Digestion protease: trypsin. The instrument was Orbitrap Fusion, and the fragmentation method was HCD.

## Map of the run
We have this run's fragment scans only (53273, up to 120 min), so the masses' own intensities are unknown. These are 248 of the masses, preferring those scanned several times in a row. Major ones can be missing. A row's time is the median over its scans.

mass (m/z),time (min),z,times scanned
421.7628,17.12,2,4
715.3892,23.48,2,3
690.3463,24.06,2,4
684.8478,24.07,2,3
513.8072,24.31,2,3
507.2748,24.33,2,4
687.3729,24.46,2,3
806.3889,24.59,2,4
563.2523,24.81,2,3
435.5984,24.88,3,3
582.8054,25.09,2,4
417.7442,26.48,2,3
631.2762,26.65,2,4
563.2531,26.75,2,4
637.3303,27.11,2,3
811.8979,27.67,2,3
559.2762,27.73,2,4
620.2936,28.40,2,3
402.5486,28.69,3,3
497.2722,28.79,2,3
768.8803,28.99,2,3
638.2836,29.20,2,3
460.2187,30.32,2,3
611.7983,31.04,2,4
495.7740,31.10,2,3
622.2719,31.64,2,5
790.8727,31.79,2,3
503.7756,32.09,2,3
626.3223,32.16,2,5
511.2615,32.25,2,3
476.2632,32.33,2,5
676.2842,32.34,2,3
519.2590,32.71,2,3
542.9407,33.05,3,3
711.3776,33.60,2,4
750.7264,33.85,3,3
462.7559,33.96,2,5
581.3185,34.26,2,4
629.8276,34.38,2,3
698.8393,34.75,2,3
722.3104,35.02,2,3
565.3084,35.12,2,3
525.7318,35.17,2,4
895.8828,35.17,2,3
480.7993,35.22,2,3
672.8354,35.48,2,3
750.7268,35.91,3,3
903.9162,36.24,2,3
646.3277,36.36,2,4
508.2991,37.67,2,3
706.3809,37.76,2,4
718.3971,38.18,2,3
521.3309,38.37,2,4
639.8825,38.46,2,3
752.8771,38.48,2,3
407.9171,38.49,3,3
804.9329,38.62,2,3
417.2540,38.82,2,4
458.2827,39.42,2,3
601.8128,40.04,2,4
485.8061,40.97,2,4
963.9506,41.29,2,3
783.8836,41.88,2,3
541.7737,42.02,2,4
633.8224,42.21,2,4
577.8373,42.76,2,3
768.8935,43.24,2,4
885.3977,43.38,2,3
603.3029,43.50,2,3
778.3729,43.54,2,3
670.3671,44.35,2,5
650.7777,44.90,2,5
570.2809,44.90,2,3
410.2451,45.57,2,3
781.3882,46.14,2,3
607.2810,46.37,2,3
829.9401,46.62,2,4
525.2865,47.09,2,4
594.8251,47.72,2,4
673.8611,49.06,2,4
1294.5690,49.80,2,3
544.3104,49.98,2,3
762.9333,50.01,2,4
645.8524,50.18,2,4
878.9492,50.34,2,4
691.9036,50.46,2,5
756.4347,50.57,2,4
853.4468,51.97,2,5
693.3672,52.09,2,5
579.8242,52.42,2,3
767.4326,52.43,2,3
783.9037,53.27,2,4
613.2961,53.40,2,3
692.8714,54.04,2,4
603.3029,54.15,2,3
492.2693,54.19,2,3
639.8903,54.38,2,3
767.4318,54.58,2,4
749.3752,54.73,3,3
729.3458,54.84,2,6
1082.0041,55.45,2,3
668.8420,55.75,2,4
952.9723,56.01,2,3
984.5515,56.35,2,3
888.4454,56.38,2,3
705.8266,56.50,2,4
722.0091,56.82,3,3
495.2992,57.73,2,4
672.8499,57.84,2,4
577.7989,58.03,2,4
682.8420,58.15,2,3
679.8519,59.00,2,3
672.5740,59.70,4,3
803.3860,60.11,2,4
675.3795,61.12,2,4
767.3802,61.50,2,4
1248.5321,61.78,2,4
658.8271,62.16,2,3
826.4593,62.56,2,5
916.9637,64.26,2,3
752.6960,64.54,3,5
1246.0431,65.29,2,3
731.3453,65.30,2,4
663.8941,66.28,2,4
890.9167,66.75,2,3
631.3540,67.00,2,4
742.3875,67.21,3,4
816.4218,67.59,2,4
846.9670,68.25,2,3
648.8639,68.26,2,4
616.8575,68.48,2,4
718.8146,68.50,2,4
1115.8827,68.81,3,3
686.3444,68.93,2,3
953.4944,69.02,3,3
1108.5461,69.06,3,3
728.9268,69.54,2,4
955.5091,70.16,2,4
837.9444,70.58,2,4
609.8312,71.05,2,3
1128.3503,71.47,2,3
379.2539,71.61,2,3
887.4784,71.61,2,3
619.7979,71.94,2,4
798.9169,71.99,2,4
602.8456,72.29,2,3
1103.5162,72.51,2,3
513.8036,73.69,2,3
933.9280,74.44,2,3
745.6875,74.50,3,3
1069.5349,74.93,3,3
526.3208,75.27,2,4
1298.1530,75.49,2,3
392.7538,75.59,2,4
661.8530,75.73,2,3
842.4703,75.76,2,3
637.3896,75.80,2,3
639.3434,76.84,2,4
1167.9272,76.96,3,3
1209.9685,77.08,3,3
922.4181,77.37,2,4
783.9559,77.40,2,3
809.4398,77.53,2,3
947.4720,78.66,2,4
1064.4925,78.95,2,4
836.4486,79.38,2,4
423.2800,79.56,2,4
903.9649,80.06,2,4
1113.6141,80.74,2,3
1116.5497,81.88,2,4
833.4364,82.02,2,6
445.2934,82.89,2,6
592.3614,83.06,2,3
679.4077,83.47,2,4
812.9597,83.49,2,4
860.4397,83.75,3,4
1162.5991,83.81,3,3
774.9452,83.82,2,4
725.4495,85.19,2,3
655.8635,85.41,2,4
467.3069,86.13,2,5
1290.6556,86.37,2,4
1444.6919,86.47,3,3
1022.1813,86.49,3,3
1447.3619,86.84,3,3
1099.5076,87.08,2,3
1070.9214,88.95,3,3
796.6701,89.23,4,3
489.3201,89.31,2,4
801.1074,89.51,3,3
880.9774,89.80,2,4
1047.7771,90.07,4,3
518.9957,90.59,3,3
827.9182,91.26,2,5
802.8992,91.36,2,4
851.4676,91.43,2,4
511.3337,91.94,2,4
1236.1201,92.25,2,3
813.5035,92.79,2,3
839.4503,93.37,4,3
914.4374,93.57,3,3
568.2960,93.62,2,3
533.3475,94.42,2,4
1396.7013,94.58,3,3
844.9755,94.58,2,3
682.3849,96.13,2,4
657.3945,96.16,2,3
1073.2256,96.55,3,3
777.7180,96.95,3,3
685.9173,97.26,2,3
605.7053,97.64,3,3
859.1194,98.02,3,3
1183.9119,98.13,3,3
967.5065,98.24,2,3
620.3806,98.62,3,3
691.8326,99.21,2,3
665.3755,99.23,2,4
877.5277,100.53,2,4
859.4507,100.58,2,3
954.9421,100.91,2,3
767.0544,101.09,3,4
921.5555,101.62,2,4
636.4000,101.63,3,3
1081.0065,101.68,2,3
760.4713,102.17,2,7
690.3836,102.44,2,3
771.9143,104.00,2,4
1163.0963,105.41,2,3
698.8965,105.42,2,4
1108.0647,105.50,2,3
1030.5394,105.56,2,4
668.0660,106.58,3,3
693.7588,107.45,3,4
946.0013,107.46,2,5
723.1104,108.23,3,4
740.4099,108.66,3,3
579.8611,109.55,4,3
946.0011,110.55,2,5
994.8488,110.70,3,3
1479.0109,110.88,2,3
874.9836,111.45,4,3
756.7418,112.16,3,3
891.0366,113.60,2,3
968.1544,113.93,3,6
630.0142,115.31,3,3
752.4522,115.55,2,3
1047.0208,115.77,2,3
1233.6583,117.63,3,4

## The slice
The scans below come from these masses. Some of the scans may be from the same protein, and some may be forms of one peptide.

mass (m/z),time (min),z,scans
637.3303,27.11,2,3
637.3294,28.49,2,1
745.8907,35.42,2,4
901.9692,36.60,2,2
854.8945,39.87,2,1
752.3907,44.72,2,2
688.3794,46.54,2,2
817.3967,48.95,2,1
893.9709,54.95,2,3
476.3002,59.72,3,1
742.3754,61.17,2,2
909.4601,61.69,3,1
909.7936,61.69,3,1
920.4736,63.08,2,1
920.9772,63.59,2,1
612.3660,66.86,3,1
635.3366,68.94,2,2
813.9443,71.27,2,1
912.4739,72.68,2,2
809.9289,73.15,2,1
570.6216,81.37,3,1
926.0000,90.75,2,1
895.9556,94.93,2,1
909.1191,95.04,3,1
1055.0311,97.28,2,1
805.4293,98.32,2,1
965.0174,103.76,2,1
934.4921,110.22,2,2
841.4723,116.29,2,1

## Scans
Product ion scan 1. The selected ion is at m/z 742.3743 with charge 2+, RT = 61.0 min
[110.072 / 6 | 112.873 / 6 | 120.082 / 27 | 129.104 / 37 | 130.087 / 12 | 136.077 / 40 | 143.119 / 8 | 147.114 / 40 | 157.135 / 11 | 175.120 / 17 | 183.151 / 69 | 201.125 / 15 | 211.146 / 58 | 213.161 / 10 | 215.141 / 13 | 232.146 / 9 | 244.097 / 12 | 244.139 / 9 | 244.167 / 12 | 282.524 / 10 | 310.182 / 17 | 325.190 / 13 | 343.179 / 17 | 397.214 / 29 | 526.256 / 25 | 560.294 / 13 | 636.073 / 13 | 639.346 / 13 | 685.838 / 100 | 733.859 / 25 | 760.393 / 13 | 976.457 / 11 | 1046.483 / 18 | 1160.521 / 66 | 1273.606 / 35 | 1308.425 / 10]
Assigned peaks:
147.114,y1
310.182,y2
397.214,y3
526.256,y4
639.346,y5
1046.483,y8
1160.521,y9
1273.606,y10
685.838,y11++
211.146,b2
129.104,y1-H2O
130.087,y1-NH3
183.151,a2
733.859,p-NH3++
244.097,int NE
325.190,int PLN
136.077,Y immonium
First choice: LPLNEDYIESYK
Certainty: very likely, 90%
Lower-ranked matches: none

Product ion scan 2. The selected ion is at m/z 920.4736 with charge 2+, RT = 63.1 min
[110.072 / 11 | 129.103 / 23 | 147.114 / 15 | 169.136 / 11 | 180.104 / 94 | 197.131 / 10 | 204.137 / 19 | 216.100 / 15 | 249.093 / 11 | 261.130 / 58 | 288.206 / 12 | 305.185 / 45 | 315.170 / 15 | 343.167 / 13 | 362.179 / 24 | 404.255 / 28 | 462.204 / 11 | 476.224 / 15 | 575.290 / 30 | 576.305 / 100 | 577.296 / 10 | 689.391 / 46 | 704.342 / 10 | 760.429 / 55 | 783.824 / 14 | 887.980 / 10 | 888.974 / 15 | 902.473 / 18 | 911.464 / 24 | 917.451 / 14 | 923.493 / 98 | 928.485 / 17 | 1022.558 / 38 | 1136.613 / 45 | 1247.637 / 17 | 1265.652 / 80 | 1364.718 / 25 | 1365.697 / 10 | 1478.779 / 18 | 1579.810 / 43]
Assigned peaks:
147.114,y1
204.137,y2
305.185,y3
404.255,y4
576.305,y6
689.391,y7
760.429,y8
923.493,y9
1022.558,y10
1136.613,y11
1265.652,y12
1364.718,y13
1579.810,y15
261.130,b2
362.179,b3
476.224,b4
575.290,b5
704.342,b6
917.451,b8
129.103,y1-H2O
1247.637,y12-H2O
197.131,b2-CH4SO
911.464,p-H2O++
216.100,int TN
249.093,int M(ox)T
315.170,int TNV
343.167,int NVE
462.204,int M(ox)TNV
First choice: LM(ox)TNVENVYAIGDVTGK
Certainty: near certain, 99%
Lower-ranked matches: none

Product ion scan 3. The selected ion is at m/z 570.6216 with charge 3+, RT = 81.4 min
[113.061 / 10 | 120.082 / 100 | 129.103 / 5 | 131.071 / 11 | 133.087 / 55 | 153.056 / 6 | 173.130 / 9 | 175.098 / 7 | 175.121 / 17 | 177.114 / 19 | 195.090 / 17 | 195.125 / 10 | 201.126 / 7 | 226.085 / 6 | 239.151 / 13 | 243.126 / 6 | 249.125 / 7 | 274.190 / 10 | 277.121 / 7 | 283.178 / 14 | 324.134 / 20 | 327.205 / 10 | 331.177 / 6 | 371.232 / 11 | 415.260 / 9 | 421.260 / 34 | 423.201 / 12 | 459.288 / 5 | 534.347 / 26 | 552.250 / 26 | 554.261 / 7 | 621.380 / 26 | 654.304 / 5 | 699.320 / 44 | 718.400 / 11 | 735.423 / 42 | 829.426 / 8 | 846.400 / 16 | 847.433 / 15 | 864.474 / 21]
Assigned peaks:
175.121,y1
274.190,y2
421.260,y3
534.347,y4
621.380,y5
735.423,y6
864.474,y7
195.090,b2
324.134,b3
423.201,b4
552.250,b5
699.320,b6
718.400,y6-NH3
847.433,y7-NH3
173.130,int SL-CO
201.126,int SL
249.125,int EF-CO
277.121,int EF
120.082,F immonium
First choice: GHEVEFFENSLFVR
Certainty: near certain, 99%
Lower-ranked matches: none

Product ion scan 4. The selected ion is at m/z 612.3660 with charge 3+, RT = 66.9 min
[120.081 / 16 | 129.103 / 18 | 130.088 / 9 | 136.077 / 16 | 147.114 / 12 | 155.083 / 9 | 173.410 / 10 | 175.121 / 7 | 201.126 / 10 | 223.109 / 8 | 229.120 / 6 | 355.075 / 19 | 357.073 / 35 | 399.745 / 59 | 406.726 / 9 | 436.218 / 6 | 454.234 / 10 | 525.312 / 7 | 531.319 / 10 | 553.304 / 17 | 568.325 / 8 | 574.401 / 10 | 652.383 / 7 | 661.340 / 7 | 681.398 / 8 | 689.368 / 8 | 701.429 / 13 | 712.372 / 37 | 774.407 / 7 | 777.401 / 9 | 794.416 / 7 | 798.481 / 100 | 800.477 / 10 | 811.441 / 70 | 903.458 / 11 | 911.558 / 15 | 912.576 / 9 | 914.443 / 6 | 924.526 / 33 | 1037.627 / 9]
Assigned peaks:
147.114,y1
531.319,y5
701.429,y7
798.481,y8
399.745,y8++
911.558,y9
712.372,b7
811.441,b8
924.526,b9
681.398,b14++
129.103,y1-H2O
130.088,y1-NH3
794.416,b8-NH3
155.083,int PG
201.126,int EV-CO
229.120,int EV
454.234,int PGIGE
553.304,int PENVI
First choice: SGVKPENVIIPGIGEVVK
Certainty: very likely, 90%
Lower-ranked matches: none

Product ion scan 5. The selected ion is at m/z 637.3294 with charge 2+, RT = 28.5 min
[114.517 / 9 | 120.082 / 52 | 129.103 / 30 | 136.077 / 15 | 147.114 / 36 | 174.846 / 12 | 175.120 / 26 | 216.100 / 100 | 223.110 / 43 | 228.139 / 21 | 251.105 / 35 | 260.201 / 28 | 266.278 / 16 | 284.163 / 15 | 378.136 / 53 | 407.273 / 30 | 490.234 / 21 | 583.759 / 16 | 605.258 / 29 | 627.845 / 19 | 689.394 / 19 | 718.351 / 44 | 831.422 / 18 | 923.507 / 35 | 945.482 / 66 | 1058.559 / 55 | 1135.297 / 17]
Assigned peaks:
175.120,y1
490.234,y4
605.258,y5
718.351,y6
831.422,y7
945.482,y8
1058.559,y9
216.100,b2
228.139,int IN
First choice: SQINLIDDEAR
Certainty: near certain, 99%
Lower-ranked matches: none

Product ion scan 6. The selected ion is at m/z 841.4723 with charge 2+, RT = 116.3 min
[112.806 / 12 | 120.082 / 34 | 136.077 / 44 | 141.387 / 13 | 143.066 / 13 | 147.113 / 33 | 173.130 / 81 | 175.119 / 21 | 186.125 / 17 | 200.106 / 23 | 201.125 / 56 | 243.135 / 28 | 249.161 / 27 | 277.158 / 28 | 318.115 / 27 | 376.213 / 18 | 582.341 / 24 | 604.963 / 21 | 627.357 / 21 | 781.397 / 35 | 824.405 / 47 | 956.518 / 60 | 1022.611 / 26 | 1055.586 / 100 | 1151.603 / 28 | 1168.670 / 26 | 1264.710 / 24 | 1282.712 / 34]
Assigned peaks:
147.113,y1
956.518,y8
1055.586,y9
1168.670,y10
1282.712,y11
201.125,b2
627.357,b6
1264.710,y11-H2O
173.130,a2
200.106,int AQ
120.082,F immonium
136.077,Y immonium
First choice: SIAQNIVYSAFDIIK
Certainty: very likely, 90%
Lower-ranked matches: none

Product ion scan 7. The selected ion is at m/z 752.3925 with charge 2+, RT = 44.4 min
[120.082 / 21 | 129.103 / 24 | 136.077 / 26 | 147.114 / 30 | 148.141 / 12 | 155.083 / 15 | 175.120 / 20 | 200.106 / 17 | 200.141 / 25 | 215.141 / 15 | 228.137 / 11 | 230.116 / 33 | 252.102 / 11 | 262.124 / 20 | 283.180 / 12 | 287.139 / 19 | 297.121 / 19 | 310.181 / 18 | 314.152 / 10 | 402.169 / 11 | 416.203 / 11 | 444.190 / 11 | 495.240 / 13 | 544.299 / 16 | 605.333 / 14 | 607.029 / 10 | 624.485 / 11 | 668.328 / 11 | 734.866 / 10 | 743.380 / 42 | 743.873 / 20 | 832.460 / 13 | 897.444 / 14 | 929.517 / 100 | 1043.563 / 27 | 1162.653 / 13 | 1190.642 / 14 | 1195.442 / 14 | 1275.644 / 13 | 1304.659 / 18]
Assigned peaks:
175.120,y1
605.333,y5
832.460,y7
929.517,y8
1043.563,y9
1190.642,y10
1304.659,y11
200.106,b2
314.152,b3
287.139,y2-NH3
297.121,b3-NH3
444.190,b4-NH3
743.380,p-H2O++
743.873,p-NH3++
200.141,int NI-CO
215.141,int TL
228.137,int NI
262.124,int NF
120.082,F immonium
First choice: QANFNPNISTLER
Certainty: near certain, 99%
Lower-ranked matches: none

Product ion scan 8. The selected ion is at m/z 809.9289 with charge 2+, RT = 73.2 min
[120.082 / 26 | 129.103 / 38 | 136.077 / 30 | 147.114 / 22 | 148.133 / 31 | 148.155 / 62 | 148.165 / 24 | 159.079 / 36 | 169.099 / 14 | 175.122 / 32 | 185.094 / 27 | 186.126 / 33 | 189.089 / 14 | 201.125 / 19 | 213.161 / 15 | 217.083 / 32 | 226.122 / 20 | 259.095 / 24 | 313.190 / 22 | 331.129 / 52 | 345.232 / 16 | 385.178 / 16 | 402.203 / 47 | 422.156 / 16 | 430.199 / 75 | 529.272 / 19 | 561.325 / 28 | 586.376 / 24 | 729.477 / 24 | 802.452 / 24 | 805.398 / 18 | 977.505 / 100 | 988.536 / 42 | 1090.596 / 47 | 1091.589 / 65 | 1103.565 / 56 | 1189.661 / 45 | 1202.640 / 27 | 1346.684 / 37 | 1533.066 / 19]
Assigned peaks:
147.114,y1
977.505,y8
1090.596,y9
1189.661,y10
217.083,b2
331.129,b3
430.199,b4
529.272,b5
129.103,y1-H2O
189.089,a2
402.203,a4
313.190,int NVV
120.082,F immonium
First choice: SENVVLPTLDEQFK
Certainty: very likely, 90%
Lower-ranked matches: none

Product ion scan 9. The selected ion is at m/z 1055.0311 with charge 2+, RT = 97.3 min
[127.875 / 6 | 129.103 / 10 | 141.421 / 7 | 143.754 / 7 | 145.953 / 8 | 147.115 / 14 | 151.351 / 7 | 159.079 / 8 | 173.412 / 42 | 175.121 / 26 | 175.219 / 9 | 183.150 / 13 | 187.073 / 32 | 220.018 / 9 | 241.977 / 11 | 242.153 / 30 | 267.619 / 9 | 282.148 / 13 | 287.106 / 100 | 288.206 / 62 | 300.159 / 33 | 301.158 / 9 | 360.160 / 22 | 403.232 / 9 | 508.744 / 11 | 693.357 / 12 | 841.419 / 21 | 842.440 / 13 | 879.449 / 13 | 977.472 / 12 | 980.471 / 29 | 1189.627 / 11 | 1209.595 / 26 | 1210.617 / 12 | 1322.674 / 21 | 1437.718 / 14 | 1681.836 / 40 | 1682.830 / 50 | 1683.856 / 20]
Assigned peaks:
175.121,y1
288.206,y2
403.232,y3
879.449,y7
1209.595,y10
1322.674,y11
1437.718,y12
1681.836,y14
841.419,y14++
187.073,b2
300.159,b3
282.148,b3-H2O
159.079,a2
242.153,int LQ
360.160,int PFD
1682.830,y14 isotope
First choice: DALQPFDLTQTNNTFDIR
Certainty: near certain, 99%
Lower-ranked matches: none

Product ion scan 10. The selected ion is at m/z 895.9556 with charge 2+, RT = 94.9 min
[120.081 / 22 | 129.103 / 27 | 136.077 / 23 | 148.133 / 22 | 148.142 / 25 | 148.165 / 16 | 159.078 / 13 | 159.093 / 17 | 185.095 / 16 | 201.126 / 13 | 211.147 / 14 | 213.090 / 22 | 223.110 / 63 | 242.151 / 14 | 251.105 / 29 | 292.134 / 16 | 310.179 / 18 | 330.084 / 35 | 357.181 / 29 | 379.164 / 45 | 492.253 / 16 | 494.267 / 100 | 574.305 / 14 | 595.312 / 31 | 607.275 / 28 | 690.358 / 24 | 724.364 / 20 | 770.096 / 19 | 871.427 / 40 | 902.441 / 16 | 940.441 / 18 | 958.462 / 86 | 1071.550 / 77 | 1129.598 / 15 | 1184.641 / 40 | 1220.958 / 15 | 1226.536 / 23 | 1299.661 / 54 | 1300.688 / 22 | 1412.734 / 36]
Assigned peaks:
310.179,y2
494.267,y4
595.312,y5
724.364,y6
871.427,y7
958.462,y8
1071.550,y9
1184.641,y10
1299.661,y11
1412.734,y12
251.105,b2
379.164,b3
492.253,b4
607.275,b5
129.103,y1-H2O
940.441,y8-H2O
223.110,a2
185.095,int PS
201.126,int LS
242.151,int QL
292.134,int YQ
357.181,int QLD
120.081,F immonium
136.077,Y immonium
First choice: SYQLDILSFETPSYK
Certainty: near certain, 99%
Lower-ranked matches: none

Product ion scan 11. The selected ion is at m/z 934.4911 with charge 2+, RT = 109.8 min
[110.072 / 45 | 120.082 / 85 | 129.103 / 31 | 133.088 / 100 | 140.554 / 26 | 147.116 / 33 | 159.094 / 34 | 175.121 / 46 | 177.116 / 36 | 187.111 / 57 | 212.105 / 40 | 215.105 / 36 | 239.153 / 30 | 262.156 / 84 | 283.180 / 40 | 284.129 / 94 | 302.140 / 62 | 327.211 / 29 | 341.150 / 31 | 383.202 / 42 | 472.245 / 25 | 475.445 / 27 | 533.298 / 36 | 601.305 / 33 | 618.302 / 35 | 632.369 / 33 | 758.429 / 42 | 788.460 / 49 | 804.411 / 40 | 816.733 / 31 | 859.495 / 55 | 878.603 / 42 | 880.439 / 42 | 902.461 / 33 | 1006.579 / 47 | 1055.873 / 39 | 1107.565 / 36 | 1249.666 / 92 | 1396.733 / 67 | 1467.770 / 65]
Assigned peaks:
147.116,y1
533.298,y5
632.369,y6
788.460,y8
859.495,y9
1006.579,y10
1249.666,y12
1396.733,y13
1467.770,y14
215.105,b2
302.140,b3
472.245,b5
129.103,y1-H2O
284.129,b3-H2O
383.202,b4-H2O
601.305,b6-H2O
187.111,a2
120.082,F immonium
First choice: DVSVAFDQFAGVVSEGLK
Certainty: near certain, 99%
Lower-ranked matches: none

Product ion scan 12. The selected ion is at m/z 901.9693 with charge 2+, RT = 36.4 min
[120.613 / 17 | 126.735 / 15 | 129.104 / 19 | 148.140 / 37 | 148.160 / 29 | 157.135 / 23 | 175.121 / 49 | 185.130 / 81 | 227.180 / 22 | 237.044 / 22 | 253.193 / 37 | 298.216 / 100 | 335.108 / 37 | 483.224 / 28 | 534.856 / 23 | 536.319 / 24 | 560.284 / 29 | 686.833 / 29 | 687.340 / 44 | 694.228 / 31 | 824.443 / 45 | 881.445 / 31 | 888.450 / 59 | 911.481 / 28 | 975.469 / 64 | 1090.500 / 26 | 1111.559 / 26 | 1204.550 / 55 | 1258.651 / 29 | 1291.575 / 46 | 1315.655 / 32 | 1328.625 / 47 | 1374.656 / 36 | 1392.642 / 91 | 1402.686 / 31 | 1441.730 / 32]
Assigned peaks:
175.121,y1
888.450,y8
975.469,y9
1090.500,y10
1204.550,y12
1291.575,y13
1392.642,y14
185.130,b2
298.216,b3
824.443,y8-CH4SO
911.481,y9-CH4SO
1328.625,y14-CH4SO
157.135,a2
227.180,int IL
First choice: IAILTSGGDSPGM(ox)NNAIR
Certainty: near certain, 98%
Lower-ranked matches: none

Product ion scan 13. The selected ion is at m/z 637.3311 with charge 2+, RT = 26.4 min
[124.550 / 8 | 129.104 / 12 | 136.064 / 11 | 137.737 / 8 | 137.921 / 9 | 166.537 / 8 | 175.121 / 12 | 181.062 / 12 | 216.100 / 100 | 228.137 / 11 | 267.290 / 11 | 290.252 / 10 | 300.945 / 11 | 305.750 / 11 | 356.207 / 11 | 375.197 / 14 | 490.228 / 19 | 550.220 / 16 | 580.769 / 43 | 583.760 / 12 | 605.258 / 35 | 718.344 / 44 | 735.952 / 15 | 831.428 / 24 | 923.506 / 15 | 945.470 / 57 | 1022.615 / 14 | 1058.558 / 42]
Same precursor as scan 5, but 2 min earlier. Recurring here: scan 5's b2, y1, y4, y5, y6, y7, y8 and y9.
Assigned peaks:
175.121,y1
490.228,y4
605.258,y5
718.344,y6
831.428,y7
945.470,y8
1058.558,y9
216.100,b2
228.137,int IN
First choice: SQINLIDDEAR
Certainty: near certain, 99%
Lower-ranked matches: none

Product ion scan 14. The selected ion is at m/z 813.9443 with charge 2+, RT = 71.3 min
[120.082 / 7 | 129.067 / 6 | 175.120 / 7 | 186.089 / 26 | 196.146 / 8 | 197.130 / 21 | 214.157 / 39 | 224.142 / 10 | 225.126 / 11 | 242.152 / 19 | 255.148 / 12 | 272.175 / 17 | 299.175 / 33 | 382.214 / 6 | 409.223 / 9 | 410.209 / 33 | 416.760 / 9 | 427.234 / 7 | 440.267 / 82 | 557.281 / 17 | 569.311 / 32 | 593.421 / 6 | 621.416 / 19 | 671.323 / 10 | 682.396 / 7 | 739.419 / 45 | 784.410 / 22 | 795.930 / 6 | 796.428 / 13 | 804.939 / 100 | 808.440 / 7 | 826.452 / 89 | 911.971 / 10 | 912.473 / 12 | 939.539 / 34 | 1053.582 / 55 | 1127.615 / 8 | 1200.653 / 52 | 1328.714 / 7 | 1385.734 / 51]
Assigned peaks:
175.120,y1
272.175,y2
440.267,y4
569.311,y5
682.396,y6
739.419,y7
826.452,y8
939.539,y9
1053.582,y10
1200.653,y11
1328.714,y12
1385.734,y13
242.152,b2
299.175,b3
427.234,b4
255.148,y2-NH3
808.440,y8-H2O
224.142,b2-H2O
225.126,b2-NH3
409.223,b4-H2O
410.209,b4-NH3
557.281,b5-NH3
671.323,b6-NH3
784.410,b7-NH3
214.157,a2
804.939,p-H2O++
186.089,int GQ
120.082,F immonium
First choice: QLGQFNLSGIEPAPR
Certainty: near certain, 99%
Lower-ranked matches: none

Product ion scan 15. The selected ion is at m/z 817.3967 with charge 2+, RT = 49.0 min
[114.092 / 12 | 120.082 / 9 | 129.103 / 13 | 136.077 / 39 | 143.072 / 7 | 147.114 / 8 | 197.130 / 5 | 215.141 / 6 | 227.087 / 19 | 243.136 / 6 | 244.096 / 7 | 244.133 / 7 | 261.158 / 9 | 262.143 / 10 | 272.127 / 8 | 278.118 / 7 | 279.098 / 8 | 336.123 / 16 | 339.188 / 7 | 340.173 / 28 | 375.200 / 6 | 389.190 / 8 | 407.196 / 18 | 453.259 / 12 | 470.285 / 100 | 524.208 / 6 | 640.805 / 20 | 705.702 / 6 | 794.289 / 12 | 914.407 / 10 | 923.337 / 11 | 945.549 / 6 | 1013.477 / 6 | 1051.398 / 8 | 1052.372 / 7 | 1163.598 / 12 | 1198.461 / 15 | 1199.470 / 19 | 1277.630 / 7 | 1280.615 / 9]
Assigned peaks:
147.114,y1
261.158,y2
375.200,y3
914.407,y7
1013.477,y8
215.141,b2
129.103,y1-H2O
244.133,y2-NH3
197.130,b2-H2O
120.082,F immonium
136.077,Y immonium
First choice: LTYNQVNDFYNNK with an M+1 precursor
Certainty: very likely, 95%
Lower-ranked matches: none

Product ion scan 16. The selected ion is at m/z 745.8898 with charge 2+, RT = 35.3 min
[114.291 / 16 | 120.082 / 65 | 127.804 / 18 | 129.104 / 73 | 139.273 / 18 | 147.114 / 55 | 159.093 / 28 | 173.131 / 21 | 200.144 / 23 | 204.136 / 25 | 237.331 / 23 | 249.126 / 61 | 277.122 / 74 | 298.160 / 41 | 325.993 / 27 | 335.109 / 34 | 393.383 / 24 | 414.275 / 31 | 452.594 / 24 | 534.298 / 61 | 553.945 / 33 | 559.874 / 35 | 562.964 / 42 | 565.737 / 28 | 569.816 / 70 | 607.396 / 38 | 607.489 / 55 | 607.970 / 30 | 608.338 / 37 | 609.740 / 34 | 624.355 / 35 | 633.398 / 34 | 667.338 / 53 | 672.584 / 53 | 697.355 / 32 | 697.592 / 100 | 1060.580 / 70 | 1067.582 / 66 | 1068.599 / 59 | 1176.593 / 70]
Assigned peaks:
147.114,y1
204.136,y2
414.275,y4
1067.582,y10
534.298,y10++
277.122,b2
129.104,y1-H2O
249.126,a2
120.082,F immonium
First choice: EFFPDEKPSPLGK
Certainty: very likely, 90%
Lower-ranked matches: none

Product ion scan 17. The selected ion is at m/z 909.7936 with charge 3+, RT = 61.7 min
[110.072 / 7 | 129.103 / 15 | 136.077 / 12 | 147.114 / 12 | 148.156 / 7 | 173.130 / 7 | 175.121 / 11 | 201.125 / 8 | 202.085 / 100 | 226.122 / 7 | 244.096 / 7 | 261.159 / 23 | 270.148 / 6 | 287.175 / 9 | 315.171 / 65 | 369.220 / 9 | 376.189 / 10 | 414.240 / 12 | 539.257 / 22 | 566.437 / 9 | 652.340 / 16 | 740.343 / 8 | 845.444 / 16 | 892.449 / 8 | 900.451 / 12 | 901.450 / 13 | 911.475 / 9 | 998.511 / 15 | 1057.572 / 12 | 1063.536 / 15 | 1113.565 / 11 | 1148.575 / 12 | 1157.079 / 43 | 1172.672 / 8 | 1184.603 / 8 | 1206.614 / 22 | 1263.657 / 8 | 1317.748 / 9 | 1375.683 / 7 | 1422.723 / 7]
Assigned peaks:
147.114,y1
261.159,y2
376.189,y3
539.257,y4
652.340,y5
1184.603,y10
1422.723,y12
911.475,y16++
998.511,y18++
1113.565,y20++
1157.079,y21++
1206.614,y22++
202.085,b2
315.171,b3
414.240,b4
129.103,y1-H2O
287.175,a3
110.072,H immonium
136.077,Y immonium
First choice: SNIVSTESSGITQHTGAYQIIYDNK with an M+1 precursor
Certainty: near certain, 99%
Lower-ranked matches: none

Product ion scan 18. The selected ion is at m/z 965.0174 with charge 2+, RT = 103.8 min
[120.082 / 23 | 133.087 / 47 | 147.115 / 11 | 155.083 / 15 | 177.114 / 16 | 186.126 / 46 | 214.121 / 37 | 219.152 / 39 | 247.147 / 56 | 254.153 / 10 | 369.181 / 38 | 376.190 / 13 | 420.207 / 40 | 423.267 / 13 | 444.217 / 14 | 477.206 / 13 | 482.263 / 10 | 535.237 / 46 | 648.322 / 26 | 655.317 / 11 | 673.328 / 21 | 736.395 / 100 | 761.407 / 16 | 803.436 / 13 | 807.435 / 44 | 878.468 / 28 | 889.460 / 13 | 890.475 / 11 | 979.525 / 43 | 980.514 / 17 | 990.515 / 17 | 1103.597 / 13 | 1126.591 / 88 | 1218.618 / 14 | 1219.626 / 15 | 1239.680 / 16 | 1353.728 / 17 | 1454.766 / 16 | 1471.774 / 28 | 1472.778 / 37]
Assigned peaks:
147.115,y1
423.267,y3
736.395,y6
807.435,y7
878.468,y8
979.525,y9
1126.591,y10
1239.680,y11
1353.728,y12
1454.766,y13
247.147,b2
803.436,b7
673.328,b6-NH3
219.152,a2
376.190,int FLD
444.217,int LDTN
477.206,int PTDY
120.082,F immonium
First choice: VFLDTNIFTAAPTDYIK
Certainty: near certain, 99%
Lower-ranked matches: none

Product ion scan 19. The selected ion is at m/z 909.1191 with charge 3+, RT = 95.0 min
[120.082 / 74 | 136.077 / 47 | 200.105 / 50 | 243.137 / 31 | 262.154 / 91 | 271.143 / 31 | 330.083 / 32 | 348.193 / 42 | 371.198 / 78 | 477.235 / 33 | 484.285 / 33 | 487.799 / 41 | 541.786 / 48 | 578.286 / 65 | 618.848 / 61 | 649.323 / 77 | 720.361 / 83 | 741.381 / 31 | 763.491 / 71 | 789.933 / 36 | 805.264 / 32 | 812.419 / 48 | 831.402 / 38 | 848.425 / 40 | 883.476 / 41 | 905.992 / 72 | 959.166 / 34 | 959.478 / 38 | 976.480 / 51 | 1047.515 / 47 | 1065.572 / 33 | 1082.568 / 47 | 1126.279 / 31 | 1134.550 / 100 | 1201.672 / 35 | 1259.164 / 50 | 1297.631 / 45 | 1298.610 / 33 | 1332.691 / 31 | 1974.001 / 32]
Assigned peaks:
348.193,y3
477.235,y4
578.286,y5
649.323,y6
720.361,y7
848.425,y8
976.480,y9
1047.515,y10
1134.550,y11
243.137,b2
371.198,b3
484.285,b4
741.381,b6
812.419,b7
883.476,b8
1082.568,b10
831.402,y8-NH3
1297.631,y24-H2O++
200.105,int QA
271.143,int QAA
120.082,F immonium
136.077,Y immonium
First choice: LEQIEQAAQAFAQYSAQQAATENSK
Certainty: near certain, 99%
Lower-ranked matches: none

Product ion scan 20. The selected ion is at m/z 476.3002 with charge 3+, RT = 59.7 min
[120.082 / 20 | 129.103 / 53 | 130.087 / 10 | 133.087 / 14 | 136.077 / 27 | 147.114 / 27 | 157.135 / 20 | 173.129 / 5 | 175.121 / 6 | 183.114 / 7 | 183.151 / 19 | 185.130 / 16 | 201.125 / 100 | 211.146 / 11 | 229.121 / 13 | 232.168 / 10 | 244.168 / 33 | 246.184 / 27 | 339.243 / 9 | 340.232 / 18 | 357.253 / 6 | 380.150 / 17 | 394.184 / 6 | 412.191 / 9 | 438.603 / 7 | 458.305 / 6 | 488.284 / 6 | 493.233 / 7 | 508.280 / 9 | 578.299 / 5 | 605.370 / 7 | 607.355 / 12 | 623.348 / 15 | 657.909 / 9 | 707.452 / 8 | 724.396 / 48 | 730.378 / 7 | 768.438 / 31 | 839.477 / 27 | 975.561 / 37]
Assigned peaks:
147.114,y1
246.184,y2
508.280,y4
607.355,y5
975.561,y9
488.284,y9++
438.603,y12+++
211.146,b2
707.452,b7
129.103,y1-H2O
130.087,y1-NH3
183.151,a2
339.243,int PLK
120.082,F immonium
First choice: IPLKPTGIVFDVK
Certainty: near certain, 99%
Lower-ranked matches: none
Apparently also in the isolation window: IAYFTLPK (2+), giving b2 185.130, y2 244.168, y3 357.253, y4 458.305, y5 605.370, y6 768.438, y7 839.477

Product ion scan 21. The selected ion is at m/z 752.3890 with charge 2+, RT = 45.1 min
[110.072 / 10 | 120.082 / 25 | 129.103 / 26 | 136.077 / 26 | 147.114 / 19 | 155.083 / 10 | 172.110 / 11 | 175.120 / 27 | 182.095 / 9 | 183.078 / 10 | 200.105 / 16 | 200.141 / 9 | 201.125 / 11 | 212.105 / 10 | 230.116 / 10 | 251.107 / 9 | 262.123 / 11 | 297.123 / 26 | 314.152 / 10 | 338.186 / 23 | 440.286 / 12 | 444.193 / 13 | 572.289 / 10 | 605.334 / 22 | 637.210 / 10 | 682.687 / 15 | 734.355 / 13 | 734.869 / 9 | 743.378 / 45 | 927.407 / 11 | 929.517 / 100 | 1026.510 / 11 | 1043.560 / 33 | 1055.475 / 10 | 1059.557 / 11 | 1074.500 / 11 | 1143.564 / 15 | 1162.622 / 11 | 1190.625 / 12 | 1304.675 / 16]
Same precursor as scan 7. Recurring here: scan 7's b2, b3, y1, y5, y8, y9, y10 and y11.
Assigned peaks:
175.120,y1
605.334,y5
929.517,y8
1043.560,y9
1190.625,y10
1304.675,y11
200.105,b2
314.152,b3
182.095,b2-H2O
183.078,b2-NH3
297.123,b3-NH3
444.193,b4-NH3
172.110,a2
743.378,p-H2O++
201.125,int IS
212.105,int NP
262.123,int NF
120.082,F immonium
First choice: QANFNPNISTLER
Certainty: near certain, 99%
Lower-ranked matches: none

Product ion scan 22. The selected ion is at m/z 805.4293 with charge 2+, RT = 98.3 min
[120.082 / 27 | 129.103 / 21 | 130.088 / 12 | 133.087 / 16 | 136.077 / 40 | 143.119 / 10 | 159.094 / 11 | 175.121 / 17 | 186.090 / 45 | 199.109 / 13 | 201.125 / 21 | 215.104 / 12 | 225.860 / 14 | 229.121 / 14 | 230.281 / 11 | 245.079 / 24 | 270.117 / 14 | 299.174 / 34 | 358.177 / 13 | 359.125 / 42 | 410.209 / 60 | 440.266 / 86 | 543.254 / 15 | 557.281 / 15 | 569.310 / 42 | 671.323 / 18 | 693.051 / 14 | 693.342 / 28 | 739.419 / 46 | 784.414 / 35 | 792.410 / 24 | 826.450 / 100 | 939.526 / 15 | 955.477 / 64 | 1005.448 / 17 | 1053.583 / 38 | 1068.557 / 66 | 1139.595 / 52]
Compared with scan 14, the neutral mass is about 17.03 Da lighter. Shared peaks include that scan's y1, y4, y5, y7, y8 and y10. Moved by the same mass: that scan's b4 to 410.209.
Assigned peaks:
175.121,y1
440.266,y4
569.310,y5
739.419,y7
826.450,y8
1053.583,y10
410.209,b4
557.281,b5
671.323,b6
784.414,b7
186.090,int GQ
201.125,int LS
299.174,int LGQ
120.082,F immonium
First choice: (pyro)-QLGQFNLSGIEPAPR
Certainty: near certain, 99%
Lower-ranked matches: none
Apparently also in the isolation window: DENLALYVENQFR (2+), giving b2 245.079, b3 359.125, y5 693.342, y6 792.410, y7 955.477, y8 1068.557, y9 1139.595

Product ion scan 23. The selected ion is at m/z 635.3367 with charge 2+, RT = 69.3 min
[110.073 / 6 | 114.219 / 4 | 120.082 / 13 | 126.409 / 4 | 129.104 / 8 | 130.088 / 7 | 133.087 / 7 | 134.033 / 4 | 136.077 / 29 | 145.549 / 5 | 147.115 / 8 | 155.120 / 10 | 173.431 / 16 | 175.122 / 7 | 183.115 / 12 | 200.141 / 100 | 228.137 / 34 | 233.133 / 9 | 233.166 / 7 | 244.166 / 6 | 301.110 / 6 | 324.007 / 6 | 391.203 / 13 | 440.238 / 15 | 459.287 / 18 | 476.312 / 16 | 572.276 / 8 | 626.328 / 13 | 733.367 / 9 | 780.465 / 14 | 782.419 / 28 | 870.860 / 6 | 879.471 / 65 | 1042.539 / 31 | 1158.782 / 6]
Assigned peaks:
147.115,y1
572.276,y4
782.419,y6
879.471,y7
440.238,y7++
1042.539,y8
228.137,b2
391.203,b3
129.104,y1-H2O
130.088,y1-NH3
200.141,a2
626.328,p-H2O++
733.367,int PPLYFD
120.082,F immonium
136.077,Y immonium
First choice: NIYPPLYFDK
Certainty: near certain, 99%
Lower-ranked matches: none

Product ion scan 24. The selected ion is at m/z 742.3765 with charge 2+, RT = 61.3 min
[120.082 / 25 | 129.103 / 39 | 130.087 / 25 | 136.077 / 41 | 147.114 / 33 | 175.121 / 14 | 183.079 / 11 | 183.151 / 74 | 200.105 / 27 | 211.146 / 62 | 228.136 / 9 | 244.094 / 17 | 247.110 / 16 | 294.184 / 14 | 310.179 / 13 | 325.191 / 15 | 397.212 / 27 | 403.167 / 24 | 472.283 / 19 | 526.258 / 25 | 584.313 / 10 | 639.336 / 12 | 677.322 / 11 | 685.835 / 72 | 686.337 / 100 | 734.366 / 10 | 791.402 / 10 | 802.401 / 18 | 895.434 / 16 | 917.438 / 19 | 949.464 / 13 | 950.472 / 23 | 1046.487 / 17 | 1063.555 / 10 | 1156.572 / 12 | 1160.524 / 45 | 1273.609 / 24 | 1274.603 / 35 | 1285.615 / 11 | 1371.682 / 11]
Same precursor as scan 1 and at about the same time. Recurring here: scan 1's y2, y3, y4, y5, y8, y9, y10 and y11++.
Assigned peaks:
147.114,y1
310.179,y2
397.212,y3
526.258,y4
639.336,y5
802.401,y6
917.438,y7
1046.487,y8
1160.524,y9
1273.609,y10
685.835,y11++
211.146,b2
129.103,y1-H2O
130.087,y1-NH3
677.322,y11-NH3++
1156.572,b10-H2O
183.151,a2
228.136,int LN
244.094,int NE
325.191,int PLN
136.077,Y immonium
686.337,y11++ isotope
1274.603,y10 isotope
First choice: LPLNEDYIESYK
Certainty: near certain, 99%
Lower-ranked matches: none

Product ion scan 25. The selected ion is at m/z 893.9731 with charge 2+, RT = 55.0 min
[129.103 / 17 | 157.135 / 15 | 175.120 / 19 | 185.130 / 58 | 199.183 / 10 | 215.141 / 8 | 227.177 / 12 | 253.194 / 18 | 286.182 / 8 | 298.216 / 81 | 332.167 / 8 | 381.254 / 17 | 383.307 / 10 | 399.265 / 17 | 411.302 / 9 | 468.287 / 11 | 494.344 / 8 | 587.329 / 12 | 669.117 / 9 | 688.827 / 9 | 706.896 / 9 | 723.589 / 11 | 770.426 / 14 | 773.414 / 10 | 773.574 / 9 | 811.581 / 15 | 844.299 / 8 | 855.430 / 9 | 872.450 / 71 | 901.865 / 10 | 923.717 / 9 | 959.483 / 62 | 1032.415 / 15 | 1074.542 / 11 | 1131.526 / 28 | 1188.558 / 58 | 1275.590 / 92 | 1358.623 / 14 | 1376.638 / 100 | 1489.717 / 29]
Compared with scan 12, this peptide measures about 15.99 Da lighter. The peaks in common include scan 12's b2, b3 and y1. Moved by the same mass: scan 12's y8 to 872.450, y9 to 959.483, y12 to 1188.558, y13 to 1275.590, y14 to 1376.638.
Assigned peaks:
175.120,y1
587.329,y5
872.450,y8
959.483,y9
1131.526,y11
1188.558,y12
1275.590,y13
1376.638,y14
688.827,y14++
1489.717,y15
185.130,b2
298.216,b3
411.302,b4
855.430,y8-NH3
1358.623,y14-H2O
494.344,b5-H2O
157.135,a2
383.307,a4
199.183,int IL-CO
215.141,int LT
227.177,int IL
399.265,int AILT
First choice: IAILTSGGDSPGMNNAIR
Certainty: near certain, 99%
Lower-ranked matches: none

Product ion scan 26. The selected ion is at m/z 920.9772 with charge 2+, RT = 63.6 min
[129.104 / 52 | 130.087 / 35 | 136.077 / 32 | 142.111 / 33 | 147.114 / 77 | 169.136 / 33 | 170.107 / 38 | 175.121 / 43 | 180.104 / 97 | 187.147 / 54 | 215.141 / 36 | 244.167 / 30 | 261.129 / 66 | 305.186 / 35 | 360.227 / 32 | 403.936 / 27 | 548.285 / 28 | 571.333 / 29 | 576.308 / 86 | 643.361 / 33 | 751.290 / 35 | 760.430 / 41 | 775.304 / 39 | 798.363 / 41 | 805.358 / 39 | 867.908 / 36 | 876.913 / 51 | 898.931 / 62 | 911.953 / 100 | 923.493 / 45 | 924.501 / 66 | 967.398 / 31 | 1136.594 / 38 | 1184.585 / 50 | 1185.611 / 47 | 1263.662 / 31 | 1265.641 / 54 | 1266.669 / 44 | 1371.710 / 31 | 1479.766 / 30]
Assigned peaks:
147.114,y1
305.186,y3
576.308,y6
760.430,y8
923.493,y9
1136.594,y11
1265.641,y12
261.129,b2
129.104,y1-H2O
130.087,y1-NH3
911.953,p-NH3++
136.077,Y immonium
924.501,y9 isotope
First choice: LM(ox)TNVENVYAIGDVTGK with an M+1 precursor
Certainty: very likely, 95%
Lower-ranked matches: none

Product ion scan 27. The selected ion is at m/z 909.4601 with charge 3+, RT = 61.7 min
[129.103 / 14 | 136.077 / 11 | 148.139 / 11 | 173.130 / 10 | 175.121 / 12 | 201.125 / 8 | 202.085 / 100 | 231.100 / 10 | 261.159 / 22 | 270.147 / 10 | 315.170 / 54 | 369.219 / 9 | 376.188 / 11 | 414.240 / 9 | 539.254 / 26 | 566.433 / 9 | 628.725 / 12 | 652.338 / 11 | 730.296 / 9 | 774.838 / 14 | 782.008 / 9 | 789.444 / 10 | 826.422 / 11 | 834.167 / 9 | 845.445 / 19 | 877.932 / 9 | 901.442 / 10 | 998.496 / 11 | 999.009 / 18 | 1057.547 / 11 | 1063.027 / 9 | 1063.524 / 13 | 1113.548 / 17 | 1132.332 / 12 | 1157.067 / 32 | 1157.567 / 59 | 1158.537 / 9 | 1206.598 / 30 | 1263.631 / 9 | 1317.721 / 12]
Assigned peaks:
261.159,y2
376.188,y3
539.254,y4
652.338,y5
826.422,y14++
998.496,y18++
1063.027,y19++
1113.548,y20++
1157.067,y21++
1206.598,y22++
202.085,b2
315.170,b3
414.240,b4
129.103,y1-H2O
231.100,int TE
136.077,Y immonium
1063.524,y19++ isotope
1157.567,y21++ isotope
First choice: SNIVSTESSGITQHTGAYQIIYDNK
Certainty: very likely, 90%
Lower-ranked matches: none

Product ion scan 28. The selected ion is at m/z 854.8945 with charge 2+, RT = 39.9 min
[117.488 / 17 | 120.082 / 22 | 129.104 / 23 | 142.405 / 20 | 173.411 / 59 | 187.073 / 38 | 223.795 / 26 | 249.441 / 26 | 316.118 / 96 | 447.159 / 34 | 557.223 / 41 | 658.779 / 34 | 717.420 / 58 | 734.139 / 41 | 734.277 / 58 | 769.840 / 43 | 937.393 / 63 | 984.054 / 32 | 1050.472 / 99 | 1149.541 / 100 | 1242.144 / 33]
Assigned peaks:
937.393,y8
1050.472,y9
1149.541,y10
187.073,b2
316.118,b3
447.159,b4
129.104,y1-H2O
First choice: GEEMIVIDTNDSEEK
Certainty: very likely, 90%
Lower-ranked matches: none

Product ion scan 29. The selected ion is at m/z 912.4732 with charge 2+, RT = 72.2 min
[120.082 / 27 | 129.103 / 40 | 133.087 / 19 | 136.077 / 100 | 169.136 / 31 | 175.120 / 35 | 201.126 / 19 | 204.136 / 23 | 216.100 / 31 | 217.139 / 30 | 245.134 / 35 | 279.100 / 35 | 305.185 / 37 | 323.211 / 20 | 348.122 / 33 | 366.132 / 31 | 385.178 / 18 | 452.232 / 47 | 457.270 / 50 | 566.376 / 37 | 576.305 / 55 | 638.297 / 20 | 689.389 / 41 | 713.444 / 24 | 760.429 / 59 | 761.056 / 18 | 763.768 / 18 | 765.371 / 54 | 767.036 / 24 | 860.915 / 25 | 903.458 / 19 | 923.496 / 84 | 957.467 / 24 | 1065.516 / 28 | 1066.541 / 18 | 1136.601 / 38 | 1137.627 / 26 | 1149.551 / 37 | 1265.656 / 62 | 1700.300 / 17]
Relative to scan 2, this peptide measures about 16.00 Da lighter. The peaks in common include that scan's y2, y3, y6, y7, y8, y9, y11 and y12. Shifted by that mass: scan 2's b2 to 245.134.
Assigned peaks:
204.136,y2
305.185,y3
576.305,y6
689.389,y7
760.429,y8
923.496,y9
1136.601,y11
1265.656,y12
245.134,b2
129.103,y1-H2O
217.139,a2
903.458,p-H2O++
201.126,int VT
216.100,int TN
136.077,Y immonium
First choice: LMTNVENVYAIGDVTGK
Certainty: near certain, 99%
Lower-ranked matches: none

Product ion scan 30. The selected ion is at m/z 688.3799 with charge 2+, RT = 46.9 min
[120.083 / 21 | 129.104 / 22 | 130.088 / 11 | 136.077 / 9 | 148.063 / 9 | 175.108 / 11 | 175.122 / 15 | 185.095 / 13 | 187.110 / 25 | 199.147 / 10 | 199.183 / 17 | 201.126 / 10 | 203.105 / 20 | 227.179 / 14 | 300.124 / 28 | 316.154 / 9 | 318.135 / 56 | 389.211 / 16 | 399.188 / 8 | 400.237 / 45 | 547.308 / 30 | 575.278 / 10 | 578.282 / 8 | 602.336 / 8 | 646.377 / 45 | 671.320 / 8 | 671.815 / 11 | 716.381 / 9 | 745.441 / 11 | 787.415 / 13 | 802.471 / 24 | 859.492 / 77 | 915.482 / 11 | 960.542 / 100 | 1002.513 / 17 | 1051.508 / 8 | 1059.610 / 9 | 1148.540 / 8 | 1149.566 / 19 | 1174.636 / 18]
Assigned peaks:
175.122,y1
602.336,y5
716.381,y6
787.415,y7
915.482,y8
1002.513,y9
227.179,b2
199.183,a2
120.083,F immonium
First choice: ILFSQANIEANR
Certainty: near certain, 99%
Lower-ranked matches: none
Apparently also in the isolation window: TTDVTGGVVFPAGR (2+), giving b2 203.105, b3 318.135, y4 400.237, y5 547.308, b6 575.278, y6 646.377, y8 802.471, y9 859.492, y10 960.542, y11 1059.610, y12 1174.636

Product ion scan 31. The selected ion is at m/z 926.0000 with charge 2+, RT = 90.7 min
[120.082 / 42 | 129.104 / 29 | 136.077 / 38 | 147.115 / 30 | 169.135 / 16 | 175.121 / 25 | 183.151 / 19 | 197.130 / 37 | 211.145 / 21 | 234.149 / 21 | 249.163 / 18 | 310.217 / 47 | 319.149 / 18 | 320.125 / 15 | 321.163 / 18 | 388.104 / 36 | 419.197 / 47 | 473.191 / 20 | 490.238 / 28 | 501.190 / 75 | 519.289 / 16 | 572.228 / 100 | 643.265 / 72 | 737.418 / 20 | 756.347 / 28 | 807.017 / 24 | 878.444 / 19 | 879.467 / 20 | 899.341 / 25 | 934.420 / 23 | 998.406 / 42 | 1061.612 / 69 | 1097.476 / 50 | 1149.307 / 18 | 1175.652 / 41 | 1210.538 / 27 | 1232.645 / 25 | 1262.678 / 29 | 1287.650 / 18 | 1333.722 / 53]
Assigned peaks:
147.115,y1
737.418,y6
1061.612,y9
1175.652,y10
1262.678,y11
1333.722,y12
419.197,b4
129.104,y1-H2O
320.125,int DFG
120.082,F immonium
136.077,Y immonium
First choice: VDFGVASNPINSLNYIK
Certainty: very likely, 90%
Lower-ranked matches: none

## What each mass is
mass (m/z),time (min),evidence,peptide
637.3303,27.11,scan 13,SQINLIDDEAR
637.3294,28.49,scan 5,SQINLIDDEAR
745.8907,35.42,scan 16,EFFPDEKPSPLGK
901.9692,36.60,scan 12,IAILTSGGDSPGM(ox)NNAIR
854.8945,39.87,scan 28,GEEMIVIDTNDSEEK
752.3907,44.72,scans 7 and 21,QANFNPNISTLER
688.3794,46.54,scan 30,ILFSQANIEANR
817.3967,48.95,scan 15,LTYNQVNDFYNNK with an M+1 precursor
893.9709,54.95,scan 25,IAILTSGGDSPGMNNAIR
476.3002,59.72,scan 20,IPLKPTGIVFDVK
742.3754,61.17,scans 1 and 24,LPLNEDYIESYK
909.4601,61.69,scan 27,SNIVSTESSGITQHTGAYQIIYDNK
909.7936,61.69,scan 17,SNIVSTESSGITQHTGAYQIIYDNK with an M+1 precursor
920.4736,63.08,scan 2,LM(ox)TNVENVYAIGDVTGK
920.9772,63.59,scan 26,LM(ox)TNVENVYAIGDVTGK with an M+1 precursor
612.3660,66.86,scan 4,SGVKPENVIIPGIGEVVK
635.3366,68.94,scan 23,NIYPPLYFDK
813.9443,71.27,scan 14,QLGQFNLSGIEPAPR
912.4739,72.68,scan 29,LMTNVENVYAIGDVTGK
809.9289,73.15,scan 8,SENVVLPTLDEQFK
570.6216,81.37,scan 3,GHEVEFFENSLFVR
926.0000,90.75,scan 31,VDFGVASNPINSLNYIK
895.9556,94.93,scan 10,SYQLDILSFETPSYK
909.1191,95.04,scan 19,LEQIEQAAQAFAQYSAQQAATENSK
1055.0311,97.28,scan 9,DALQPFDLTQTNNTFDIR
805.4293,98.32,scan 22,(pyro)-QLGQFNLSGIEPAPR
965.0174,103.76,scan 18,VFLDTNIFTAAPTDYIK
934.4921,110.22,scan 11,DVSVAFDQFAGVVSEGLK
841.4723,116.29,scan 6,SIAQNIVYSAFDIIK